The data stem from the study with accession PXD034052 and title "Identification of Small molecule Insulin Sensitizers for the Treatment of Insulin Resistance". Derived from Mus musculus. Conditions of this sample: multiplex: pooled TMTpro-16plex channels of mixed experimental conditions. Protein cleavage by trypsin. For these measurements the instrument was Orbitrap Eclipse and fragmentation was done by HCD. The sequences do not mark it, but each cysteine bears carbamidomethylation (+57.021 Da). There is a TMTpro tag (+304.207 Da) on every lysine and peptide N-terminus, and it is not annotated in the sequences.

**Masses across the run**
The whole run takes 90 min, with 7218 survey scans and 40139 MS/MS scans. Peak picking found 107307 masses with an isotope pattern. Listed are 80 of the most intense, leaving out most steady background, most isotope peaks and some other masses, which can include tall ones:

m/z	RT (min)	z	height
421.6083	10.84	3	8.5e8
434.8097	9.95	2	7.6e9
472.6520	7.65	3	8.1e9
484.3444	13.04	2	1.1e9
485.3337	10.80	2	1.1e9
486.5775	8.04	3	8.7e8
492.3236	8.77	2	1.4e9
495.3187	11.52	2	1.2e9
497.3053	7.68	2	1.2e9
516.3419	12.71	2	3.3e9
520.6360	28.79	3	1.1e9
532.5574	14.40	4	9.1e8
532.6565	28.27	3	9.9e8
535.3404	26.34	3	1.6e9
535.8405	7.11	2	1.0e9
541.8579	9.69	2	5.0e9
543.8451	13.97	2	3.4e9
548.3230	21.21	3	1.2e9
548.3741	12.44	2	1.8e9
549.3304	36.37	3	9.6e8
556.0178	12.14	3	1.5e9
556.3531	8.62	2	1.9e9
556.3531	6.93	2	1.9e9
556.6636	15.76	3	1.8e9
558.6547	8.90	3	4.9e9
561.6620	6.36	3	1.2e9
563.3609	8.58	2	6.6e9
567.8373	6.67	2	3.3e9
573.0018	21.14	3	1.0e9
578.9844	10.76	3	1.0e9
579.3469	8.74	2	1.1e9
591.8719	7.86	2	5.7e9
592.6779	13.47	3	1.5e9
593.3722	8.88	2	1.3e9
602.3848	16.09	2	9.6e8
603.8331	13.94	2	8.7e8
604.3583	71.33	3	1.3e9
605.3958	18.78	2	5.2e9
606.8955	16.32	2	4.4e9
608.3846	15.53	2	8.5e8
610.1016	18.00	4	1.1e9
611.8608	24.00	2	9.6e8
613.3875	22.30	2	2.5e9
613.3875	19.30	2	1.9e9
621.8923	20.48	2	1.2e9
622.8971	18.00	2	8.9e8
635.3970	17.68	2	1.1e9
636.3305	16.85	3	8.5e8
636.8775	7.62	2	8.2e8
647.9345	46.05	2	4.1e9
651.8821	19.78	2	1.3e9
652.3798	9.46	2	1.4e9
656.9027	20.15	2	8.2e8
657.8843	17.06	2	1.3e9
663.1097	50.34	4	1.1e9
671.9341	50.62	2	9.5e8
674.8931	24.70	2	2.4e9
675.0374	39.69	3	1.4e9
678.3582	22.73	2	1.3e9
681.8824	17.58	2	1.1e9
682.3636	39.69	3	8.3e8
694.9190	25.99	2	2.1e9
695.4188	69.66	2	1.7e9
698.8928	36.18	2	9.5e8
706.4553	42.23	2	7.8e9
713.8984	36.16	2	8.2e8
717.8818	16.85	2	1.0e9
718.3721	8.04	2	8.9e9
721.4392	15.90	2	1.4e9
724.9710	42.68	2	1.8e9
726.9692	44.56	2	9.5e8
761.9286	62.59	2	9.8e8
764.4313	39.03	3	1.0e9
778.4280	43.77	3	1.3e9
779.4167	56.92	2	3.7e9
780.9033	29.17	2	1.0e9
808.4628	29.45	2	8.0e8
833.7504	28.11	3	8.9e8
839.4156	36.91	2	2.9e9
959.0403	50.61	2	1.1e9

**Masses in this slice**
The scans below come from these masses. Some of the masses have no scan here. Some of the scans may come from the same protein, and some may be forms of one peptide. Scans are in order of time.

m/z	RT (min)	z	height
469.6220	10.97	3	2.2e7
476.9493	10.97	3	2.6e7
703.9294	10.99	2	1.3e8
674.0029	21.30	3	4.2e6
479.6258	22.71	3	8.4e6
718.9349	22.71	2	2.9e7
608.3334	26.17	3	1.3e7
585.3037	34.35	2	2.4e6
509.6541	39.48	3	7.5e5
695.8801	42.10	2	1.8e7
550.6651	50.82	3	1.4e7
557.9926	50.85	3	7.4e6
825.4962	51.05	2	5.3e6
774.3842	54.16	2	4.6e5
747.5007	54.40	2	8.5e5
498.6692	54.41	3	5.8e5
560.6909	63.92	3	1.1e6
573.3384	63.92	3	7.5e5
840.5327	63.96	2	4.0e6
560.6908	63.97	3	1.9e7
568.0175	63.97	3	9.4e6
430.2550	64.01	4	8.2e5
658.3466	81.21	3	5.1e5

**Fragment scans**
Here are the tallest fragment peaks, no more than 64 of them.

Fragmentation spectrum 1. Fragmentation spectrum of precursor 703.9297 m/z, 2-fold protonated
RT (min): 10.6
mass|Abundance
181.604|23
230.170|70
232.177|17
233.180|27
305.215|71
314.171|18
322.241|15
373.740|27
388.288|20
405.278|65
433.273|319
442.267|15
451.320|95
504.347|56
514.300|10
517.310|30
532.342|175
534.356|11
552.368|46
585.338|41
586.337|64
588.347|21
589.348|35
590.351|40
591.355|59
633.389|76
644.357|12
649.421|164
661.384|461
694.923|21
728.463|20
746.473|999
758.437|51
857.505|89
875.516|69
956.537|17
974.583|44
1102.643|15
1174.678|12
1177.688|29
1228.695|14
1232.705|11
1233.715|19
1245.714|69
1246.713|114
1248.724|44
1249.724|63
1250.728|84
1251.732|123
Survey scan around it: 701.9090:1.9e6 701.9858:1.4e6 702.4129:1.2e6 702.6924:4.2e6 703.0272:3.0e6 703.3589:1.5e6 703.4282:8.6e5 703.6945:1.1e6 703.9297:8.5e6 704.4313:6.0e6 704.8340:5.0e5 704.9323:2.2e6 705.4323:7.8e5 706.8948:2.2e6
Proposed peptide: QVEPPTK - 99%
Peak assignments: 746.473 is y4, 661.384 is b3, 433.273 is b1, 532.342 is b2, 649.421 is y3, 451.320 is y1, 857.505 is y5-H2O, 633.389 is a3, 305.215 is cleaved tag, 875.516 is y5, 405.278 is a1, 504.347 is a2, 758.437 is b4, 552.368 is y2, 974.583 is y6, 373.740 is y4^2, 694.923 is parent-H2O^2, 728.463 is y4-H2O, 956.537 is b6, 644.357 is b3-NH3, 534.356 is y2-H2O

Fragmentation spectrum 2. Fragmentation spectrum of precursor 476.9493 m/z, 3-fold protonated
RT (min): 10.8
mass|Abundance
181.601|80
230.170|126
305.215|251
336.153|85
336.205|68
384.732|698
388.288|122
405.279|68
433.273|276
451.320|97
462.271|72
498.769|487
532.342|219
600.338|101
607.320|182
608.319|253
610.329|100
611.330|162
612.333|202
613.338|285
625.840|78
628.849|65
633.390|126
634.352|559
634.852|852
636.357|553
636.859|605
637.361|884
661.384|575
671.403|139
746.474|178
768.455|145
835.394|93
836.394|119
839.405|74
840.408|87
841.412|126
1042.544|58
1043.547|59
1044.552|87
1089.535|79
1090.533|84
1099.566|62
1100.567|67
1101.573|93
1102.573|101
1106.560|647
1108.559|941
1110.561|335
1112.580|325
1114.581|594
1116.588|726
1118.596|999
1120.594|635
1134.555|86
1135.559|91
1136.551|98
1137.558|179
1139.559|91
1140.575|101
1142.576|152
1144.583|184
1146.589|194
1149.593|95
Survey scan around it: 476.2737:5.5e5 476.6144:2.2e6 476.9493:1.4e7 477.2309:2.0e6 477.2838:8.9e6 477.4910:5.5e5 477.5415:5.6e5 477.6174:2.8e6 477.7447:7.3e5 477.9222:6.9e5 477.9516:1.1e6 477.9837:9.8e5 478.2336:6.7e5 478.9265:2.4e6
Proposed peptide: unknown

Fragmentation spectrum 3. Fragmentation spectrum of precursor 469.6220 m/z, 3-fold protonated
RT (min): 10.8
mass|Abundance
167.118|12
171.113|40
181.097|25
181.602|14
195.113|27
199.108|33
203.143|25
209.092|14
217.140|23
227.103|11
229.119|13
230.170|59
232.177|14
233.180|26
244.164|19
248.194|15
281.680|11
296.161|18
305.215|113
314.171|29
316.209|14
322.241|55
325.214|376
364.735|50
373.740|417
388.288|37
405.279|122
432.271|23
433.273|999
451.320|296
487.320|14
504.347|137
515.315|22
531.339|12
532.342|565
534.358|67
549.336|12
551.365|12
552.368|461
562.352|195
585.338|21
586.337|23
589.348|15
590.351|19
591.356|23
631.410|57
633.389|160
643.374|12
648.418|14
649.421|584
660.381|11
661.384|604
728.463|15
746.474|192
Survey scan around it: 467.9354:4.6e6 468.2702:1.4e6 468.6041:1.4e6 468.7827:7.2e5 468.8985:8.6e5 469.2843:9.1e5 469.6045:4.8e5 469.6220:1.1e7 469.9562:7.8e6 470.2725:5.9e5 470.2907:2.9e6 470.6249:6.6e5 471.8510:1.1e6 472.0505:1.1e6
The same neutral mass as scan 1, in a different charge state and at about the same time. The peaks in common include scan 1's b1, b2, b3, y1, y2, y3, y4 and y4^2.
Proposed peptide: QVEPPTK - 99%
Peak assignments: 433.273 is b1, 661.384 is b3, 649.421 is y3, 532.342 is b2, 552.368 is y2, 373.740 is y4^2, 325.214 is y3^2, 451.320 is y1, 746.474 is y4, 633.389 is a3, 504.347 is a2, 405.279 is a1, 305.215 is cleaved tag, 534.358 is y2-H2O, 631.410 is y3-H2O, 364.735 is y4-H2O^2, 171.113 is int. PT-CO, 199.108 is int. PT, 195.113 is int. PP, 181.097 is int. PT-H2O, 515.315 is b2-NH3, 296.161 is int. PPT, 728.463 is y4-H2O, 209.092 is int. EP-H2O, 316.209 is y3-H2O^2, 229.119 is int. VE, 643.374 is b3-H2O, 167.118 is int. PP-CO, 227.103 is int. EP

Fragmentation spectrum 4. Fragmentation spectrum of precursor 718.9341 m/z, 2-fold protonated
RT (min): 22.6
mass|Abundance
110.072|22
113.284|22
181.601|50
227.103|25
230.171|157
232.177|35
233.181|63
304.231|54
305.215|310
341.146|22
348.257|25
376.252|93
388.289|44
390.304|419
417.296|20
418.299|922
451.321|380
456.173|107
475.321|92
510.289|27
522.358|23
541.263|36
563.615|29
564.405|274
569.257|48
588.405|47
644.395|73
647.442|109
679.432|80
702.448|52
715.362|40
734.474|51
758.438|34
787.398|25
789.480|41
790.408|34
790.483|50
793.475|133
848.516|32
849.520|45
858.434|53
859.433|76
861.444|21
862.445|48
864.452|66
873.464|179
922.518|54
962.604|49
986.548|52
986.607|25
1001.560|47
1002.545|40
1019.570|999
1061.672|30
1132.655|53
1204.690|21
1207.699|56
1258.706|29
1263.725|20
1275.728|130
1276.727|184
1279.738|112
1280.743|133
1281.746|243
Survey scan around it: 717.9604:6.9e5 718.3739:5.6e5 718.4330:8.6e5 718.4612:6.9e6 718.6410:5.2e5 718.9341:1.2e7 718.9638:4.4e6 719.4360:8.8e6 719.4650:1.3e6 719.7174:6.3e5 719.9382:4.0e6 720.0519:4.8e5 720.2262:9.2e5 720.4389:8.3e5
Proposed peptide: LPENDLK - 99%
Peak assignments: 1019.570 is y6, 418.299 is b1, 390.304 is a1, 451.321 is y1, 305.215 is cleaved tag, 564.405 is y2, 873.464 is b5, 793.475 is y4, 456.173 is int. PEND, 679.432 is y3, 644.395 is b3, 922.518 is y5, 986.548 is b6, 569.257 is int. PENDL, 1001.560 is y6-H2O, 1002.545 is y6-NH3, 758.438 is b4, 510.289 is y6^2, 227.103 is int. PE, 341.146 is int. PEN

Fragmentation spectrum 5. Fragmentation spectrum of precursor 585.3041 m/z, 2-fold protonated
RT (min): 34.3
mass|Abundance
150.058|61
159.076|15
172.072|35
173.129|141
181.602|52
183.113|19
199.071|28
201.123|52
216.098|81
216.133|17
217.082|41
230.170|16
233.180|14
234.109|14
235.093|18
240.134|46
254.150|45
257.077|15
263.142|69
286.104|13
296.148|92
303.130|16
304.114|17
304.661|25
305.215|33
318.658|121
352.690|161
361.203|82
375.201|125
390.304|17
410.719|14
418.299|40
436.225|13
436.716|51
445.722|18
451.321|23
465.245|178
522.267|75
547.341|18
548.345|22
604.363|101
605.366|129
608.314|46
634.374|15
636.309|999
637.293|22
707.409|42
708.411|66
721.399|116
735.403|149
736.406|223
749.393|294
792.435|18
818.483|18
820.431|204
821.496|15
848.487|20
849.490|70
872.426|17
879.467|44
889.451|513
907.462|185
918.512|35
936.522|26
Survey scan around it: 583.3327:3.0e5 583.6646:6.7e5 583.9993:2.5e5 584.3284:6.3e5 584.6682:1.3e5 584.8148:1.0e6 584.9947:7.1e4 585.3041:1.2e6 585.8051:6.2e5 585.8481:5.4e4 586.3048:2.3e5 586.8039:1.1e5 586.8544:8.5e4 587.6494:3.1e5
Proposed peptide: CGNIASIM - 99%
Peak assignments: 636.309 is b3, 889.451 is b6-H2O, 749.393 is b4, 820.431 is b5, 907.462 is b6, 465.245 is b1, 173.129 is int. SI-CO, 721.399 is a4, 522.267 is b2, 263.142 is y2, 150.058 is y1, 201.123 is int. SI, 608.314 is a3, 879.467 is a6, 172.072 is int. GN, 305.215 is cleaved tag, 183.113 is int. SI-H2O, 792.435 is a5, 159.076 is int. AS

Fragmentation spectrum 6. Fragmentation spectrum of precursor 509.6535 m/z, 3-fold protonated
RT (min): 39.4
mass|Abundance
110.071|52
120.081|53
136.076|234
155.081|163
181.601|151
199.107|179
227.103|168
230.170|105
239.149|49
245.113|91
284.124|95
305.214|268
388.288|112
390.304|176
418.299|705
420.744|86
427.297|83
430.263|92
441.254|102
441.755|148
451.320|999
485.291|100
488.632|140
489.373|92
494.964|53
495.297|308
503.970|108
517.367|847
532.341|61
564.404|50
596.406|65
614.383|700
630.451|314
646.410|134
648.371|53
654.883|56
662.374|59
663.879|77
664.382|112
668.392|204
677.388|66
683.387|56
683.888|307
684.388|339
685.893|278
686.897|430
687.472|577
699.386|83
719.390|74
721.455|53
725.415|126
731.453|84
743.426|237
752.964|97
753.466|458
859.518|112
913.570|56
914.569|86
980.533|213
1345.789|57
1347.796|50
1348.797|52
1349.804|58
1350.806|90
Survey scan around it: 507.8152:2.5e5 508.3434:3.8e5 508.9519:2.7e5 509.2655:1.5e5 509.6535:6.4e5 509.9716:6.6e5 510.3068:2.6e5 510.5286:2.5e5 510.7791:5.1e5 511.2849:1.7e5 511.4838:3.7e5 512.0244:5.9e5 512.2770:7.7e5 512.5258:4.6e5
Proposed peptide: LVLGPEYK - 99%
Peak assignments: 451.320 is y1, 517.367 is b2, 418.299 is b1, 614.383 is y2, 687.472 is b4, 630.451 is b3, 305.214 is cleaved tag, 743.426 is y3, 136.076 is immonium Y, 199.107 is int. PE-CO, 390.304 is a1, 227.103 is int. PE, 155.081 is int. GP, 725.415 is y3-H2O, 284.124 is int. GPE, 489.373 is a2, 420.744 is y4^2, 913.570 is b6

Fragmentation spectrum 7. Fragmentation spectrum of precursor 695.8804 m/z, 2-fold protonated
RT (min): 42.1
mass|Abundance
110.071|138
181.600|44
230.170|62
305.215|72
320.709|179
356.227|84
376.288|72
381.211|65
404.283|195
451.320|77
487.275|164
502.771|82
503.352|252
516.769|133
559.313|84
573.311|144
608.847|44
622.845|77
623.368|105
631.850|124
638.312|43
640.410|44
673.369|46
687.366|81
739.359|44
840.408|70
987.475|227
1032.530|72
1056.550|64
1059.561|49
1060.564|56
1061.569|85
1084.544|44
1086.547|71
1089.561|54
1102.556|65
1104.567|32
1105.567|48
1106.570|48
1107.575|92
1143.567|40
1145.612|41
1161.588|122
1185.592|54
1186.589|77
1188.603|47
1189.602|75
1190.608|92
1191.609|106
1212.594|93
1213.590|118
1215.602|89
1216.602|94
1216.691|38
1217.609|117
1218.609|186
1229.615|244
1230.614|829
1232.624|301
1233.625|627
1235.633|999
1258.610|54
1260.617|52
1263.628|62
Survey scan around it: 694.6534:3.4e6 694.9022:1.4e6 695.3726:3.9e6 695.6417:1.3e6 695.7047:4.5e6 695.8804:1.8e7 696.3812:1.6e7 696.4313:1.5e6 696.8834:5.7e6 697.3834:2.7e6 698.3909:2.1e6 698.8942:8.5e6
Proposed peptide: unassigned

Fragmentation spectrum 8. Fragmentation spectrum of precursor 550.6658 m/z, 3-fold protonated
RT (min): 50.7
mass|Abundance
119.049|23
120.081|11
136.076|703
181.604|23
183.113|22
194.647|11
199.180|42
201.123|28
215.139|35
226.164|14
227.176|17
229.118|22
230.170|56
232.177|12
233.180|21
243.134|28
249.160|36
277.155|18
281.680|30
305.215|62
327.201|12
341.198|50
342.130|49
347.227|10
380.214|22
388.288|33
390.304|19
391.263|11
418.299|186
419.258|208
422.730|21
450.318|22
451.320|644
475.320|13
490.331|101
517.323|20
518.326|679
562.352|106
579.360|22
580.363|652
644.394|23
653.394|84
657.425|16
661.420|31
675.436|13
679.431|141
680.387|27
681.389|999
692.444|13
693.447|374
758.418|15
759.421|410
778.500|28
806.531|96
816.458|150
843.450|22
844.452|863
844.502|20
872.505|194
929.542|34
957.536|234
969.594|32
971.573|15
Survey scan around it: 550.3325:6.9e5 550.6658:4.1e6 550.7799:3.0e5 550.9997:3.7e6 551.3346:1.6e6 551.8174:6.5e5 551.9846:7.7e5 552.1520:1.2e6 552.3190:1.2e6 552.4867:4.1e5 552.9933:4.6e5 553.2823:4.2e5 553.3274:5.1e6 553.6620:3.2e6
Proposed peptide: NVYYLLEK - 99%
Peak assignments: 681.389 is b3, 844.452 is b4, 136.076 is immonium Y, 518.326 is b2, 580.363 is y2, 451.320 is y1, 693.447 is y3, 957.536 is b5, 419.258 is b1, 816.458 is a4, 562.352 is y2-H2O, 490.331 is a2, 806.531 is y4, 653.394 is a3, 305.215 is cleaved tag, 199.180 is int. LL-CO, 249.160 is int. YL-CO, 215.139 is int. LE-CO, 929.542 is a5, 969.594 is y5, 281.680 is y2-H2O^2, 243.134 is int. LE, 277.155 is int. YL, 227.176 is int. LL, 226.164 is y1^2, 675.436 is y3-H2O, 391.263 is a1, 347.227 is y3^2

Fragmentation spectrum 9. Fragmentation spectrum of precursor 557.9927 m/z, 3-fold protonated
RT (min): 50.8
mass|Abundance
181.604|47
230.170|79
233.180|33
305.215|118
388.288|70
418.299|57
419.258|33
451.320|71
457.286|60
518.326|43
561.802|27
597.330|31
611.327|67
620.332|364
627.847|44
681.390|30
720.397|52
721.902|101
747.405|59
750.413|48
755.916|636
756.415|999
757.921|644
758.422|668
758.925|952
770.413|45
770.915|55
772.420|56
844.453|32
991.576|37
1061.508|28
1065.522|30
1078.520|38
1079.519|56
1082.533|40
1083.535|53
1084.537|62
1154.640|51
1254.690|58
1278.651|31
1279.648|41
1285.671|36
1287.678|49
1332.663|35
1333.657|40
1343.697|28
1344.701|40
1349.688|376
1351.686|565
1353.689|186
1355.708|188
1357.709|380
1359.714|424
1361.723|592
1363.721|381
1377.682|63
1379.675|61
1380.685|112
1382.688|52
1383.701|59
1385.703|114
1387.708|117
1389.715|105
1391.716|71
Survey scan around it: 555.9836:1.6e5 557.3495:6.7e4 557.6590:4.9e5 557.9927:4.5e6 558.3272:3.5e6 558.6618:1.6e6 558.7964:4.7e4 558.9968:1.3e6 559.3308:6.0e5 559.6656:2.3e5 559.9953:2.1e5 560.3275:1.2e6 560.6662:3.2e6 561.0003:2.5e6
Proposed peptide: unknown

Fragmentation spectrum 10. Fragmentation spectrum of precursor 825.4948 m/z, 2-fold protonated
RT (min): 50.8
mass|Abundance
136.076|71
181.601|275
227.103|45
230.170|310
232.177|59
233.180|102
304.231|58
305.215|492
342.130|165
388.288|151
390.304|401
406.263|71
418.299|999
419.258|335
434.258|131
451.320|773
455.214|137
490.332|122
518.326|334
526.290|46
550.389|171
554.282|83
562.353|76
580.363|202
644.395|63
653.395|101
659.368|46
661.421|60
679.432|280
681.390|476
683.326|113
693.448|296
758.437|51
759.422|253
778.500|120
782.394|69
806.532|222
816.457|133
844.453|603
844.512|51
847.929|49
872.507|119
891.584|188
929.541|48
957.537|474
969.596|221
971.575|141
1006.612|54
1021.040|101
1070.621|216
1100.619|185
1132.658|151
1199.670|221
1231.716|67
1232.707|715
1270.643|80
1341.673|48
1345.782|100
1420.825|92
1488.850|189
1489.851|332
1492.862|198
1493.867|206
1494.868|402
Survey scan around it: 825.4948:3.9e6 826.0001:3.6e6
Same neutral mass as scan 8, at another charge and at about the same time. Recurring here: that scan's b3, b4, b5, y1, y2, y3, y4 and y5.
Proposed peptide: NVYYLLEK - 99%
Peak assignments: 451.320 is y1, 844.453 is b4, 305.215 is cleaved tag, 681.390 is b3, 957.537 is b5, 419.258 is b1, 518.326 is b2, 693.448 is y3, 806.532 is y4, 1199.670 is b7, 969.596 is y5, 1070.621 is b6, 580.363 is y2, 1132.658 is y6, 816.457 is a4, 490.332 is a2, 653.395 is a3, 562.353 is y2-H2O, 136.076 is immonium Y, 1231.716 is y7, 929.541 is a5

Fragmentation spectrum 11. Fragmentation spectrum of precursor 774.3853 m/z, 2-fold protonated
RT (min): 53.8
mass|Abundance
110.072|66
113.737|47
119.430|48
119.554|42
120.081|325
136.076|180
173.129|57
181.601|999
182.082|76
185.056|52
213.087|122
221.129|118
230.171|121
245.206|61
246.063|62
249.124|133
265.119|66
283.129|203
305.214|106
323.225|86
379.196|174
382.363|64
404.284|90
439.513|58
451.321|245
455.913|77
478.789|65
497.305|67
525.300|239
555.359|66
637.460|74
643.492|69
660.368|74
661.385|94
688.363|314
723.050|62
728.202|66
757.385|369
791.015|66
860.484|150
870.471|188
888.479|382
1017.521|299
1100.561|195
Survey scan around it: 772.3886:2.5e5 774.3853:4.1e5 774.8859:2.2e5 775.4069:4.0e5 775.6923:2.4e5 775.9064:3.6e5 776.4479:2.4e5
Proposed peptide: GYYSLETFTY - 99%
Peak assignments: 888.479 is b5, 757.385 is b4-H2O, 120.081 is immonium F, 688.363 is b3, 1017.521 is b6, 525.300 is b2, 283.129 is y2, 1100.561 is b7-H2O, 870.471 is b5-H2O, 136.076 is immonium Y, 860.484 is a5, 249.124 is int. TF, 221.129 is int. TF-CO, 305.214 is cleaved tag, 182.082 is y1, 660.368 is a3, 497.305 is a2, 265.119 is y2-H2O

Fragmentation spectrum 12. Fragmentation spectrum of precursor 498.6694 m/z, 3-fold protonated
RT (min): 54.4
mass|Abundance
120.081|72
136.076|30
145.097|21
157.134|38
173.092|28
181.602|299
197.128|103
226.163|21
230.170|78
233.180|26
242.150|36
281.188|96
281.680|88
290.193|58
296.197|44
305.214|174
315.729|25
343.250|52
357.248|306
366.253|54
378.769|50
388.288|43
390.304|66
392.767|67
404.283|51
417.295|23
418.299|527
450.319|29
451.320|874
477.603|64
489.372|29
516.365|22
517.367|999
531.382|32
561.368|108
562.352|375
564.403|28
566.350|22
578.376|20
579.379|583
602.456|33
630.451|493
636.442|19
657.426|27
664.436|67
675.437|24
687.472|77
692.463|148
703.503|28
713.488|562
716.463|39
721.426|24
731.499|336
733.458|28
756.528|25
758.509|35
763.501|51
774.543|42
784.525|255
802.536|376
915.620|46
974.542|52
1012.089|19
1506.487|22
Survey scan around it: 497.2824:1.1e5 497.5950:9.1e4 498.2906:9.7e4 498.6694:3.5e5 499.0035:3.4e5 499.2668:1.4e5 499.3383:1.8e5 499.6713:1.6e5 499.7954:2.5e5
Proposed peptide: LVLTALQK - 99%
Peak assignments: 517.367 is b2, 451.320 is y1, 579.379 is y2, 713.488 is b4-H2O, 418.299 is b1, 630.451 is b3, 802.536 is b5, 562.352 is y2-NH3, 731.499 is b4, 784.525 is b5-H2O, 305.214 is cleaved tag, 692.463 is y3, 561.368 is y2-H2O, 281.680 is y2-NH3^2, 390.304 is a1, 290.193 is y2^2, 763.501 is y4, 915.620 is b6, 774.543 is a5, 242.150 is int. LQ, 602.456 is a3, 489.372 is a2, 703.503 is a4, 173.092 is int. TA, 675.437 is y3-NH3, 145.097 is int. TA-CO, 226.163 is y1^2

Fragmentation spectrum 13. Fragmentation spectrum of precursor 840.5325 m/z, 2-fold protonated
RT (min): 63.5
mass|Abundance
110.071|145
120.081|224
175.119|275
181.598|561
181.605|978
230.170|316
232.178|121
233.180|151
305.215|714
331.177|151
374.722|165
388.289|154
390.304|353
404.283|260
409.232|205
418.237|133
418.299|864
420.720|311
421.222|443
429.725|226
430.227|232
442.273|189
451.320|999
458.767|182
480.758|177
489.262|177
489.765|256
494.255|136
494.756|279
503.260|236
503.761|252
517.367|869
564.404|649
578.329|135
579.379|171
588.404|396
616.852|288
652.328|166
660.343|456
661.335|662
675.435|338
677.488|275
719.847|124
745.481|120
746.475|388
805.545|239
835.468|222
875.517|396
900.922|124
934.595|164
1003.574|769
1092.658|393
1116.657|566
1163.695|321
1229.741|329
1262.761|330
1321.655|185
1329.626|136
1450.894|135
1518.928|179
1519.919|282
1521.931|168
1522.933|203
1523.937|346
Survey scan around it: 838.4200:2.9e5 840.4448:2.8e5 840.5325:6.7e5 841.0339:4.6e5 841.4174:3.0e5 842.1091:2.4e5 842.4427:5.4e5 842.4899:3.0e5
Proposed peptide: LVASAEQLLK - 99%
Peak assignments: 451.320 is y1, 517.367 is b2, 418.299 is b1, 1003.574 is b7, 305.215 is cleaved tag, 564.404 is y2, 1116.657 is b8, 875.517 is b6, 588.404 is b3, 1092.658 is y7, 746.475 is b5, 390.304 is a1, 675.435 is b4, 1262.761 is y9, 1229.741 is b9, 1163.695 is y8, 677.488 is y3, 805.545 is y4, 934.595 is y5

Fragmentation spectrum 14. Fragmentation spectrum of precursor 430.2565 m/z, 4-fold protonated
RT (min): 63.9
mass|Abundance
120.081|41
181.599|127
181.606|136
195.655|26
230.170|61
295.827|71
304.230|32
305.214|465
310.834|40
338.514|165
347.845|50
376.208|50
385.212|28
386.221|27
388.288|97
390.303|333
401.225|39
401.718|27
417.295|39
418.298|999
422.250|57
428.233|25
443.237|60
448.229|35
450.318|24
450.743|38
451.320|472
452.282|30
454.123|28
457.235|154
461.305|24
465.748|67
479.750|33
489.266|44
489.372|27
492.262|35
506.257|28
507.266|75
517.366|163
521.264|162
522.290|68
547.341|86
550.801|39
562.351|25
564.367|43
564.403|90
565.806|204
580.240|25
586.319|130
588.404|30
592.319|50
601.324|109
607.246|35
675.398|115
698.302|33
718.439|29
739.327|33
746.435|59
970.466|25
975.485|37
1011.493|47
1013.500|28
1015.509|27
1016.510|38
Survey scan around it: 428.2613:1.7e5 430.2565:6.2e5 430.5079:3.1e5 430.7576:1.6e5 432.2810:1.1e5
Relative to scan 13, this peptide measures about 37.95 Da heavier. The peaks in common include scan 13's b1, b2, b3, y1 and y2.
Proposed peptide: LVASAEQLLK and a calcium ion in place of two protons (+37.947 Da), position not fixed by the fragments - 90%
Peak assignments: 418.298 is b1, 451.320 is y1, 305.214 is cleaved tag, 390.303 is a1, 565.806 is y7^2, 517.366 is b2, 601.324 is y8^2, 564.403 is y2, 522.290 is y6^2, 592.319 is y8-H2O^2, 588.404 is b3, 454.123 is int. SAE(+37.95)Q, 489.372 is a2

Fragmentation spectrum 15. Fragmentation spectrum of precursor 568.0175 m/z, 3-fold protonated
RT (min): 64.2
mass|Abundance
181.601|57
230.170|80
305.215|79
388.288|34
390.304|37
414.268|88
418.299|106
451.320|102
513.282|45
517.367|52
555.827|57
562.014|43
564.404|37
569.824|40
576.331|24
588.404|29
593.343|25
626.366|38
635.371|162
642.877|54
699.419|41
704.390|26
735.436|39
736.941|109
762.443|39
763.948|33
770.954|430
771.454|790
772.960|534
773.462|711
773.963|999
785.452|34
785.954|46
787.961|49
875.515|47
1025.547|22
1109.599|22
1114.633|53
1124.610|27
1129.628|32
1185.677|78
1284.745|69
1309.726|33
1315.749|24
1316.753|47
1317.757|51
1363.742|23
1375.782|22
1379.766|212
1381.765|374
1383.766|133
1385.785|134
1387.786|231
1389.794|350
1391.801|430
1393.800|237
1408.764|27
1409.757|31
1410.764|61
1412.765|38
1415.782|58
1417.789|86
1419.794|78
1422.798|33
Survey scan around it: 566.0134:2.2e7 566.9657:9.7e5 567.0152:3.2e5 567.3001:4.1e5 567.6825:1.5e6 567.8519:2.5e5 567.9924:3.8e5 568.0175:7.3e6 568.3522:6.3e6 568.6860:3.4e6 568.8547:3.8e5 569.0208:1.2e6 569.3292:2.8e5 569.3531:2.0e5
Proposed peptide: unidentified

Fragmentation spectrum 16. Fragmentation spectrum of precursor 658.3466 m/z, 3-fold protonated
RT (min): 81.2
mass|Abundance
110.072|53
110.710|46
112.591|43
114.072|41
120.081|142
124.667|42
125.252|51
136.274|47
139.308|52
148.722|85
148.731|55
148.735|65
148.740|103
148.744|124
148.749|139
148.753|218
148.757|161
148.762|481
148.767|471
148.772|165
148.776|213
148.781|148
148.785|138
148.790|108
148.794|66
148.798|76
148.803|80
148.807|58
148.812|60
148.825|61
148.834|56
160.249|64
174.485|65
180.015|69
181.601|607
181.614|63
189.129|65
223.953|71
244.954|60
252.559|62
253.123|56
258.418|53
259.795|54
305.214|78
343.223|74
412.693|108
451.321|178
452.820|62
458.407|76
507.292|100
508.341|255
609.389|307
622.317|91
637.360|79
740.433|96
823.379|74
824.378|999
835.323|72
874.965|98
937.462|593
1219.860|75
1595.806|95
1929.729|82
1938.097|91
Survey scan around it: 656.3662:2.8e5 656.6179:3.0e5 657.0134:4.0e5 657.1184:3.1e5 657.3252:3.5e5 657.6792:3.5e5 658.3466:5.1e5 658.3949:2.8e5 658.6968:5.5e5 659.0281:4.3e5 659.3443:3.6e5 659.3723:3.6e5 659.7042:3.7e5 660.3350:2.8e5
Proposed peptide: none found

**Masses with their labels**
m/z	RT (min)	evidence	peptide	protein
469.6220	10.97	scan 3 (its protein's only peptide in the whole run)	QVEPPTK	Eef1d (rests on one peptide)
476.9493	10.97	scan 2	no label	-
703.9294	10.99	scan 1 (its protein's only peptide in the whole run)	QVEPPTK	Eef1d (rests on one peptide)
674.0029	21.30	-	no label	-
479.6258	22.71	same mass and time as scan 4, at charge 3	LPENDLK	Ppp6c
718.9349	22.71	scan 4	LPENDLK	Ppp6c
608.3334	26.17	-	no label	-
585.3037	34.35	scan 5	CGNIASIM	Ppp6c
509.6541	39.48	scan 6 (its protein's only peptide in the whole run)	LVLGPEYK	Galnt7 (rests on one peptide)
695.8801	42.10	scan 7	no label	-
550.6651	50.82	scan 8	NVYYLLEK	Cep55
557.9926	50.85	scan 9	no label	-
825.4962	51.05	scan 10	NVYYLLEK	Cep55
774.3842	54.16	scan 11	GYYSLETFTY	Ppp6c
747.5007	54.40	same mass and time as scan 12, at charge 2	LVLTALQK	Ipo4
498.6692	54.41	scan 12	LVLTALQK	Ipo4
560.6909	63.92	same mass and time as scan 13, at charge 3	LVASAEQLLK	Dpp3
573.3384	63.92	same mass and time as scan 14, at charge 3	LVASAEQLLK with a calcium ion in place of two protons (+37.947 Da) (unlocalised)	Dpp3
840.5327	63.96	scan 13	LVASAEQLLK	Dpp3
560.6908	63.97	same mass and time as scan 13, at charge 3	LVASAEQLLK	Dpp3
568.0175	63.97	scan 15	no label	-
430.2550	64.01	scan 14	LVASAEQLLK with a calcium ion in place of two protons (+37.947 Da); the site is not settled	Dpp3
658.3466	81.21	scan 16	no label	-

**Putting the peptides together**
- Scans 4, 5 and 11: 3 peptides of Serine/threonine-protein phosphatase 6 catalytic subunit (Ppp6c, Q9CQR6). These scans cover residues 19-25, 86-95 and 265-272 of its 305 residues.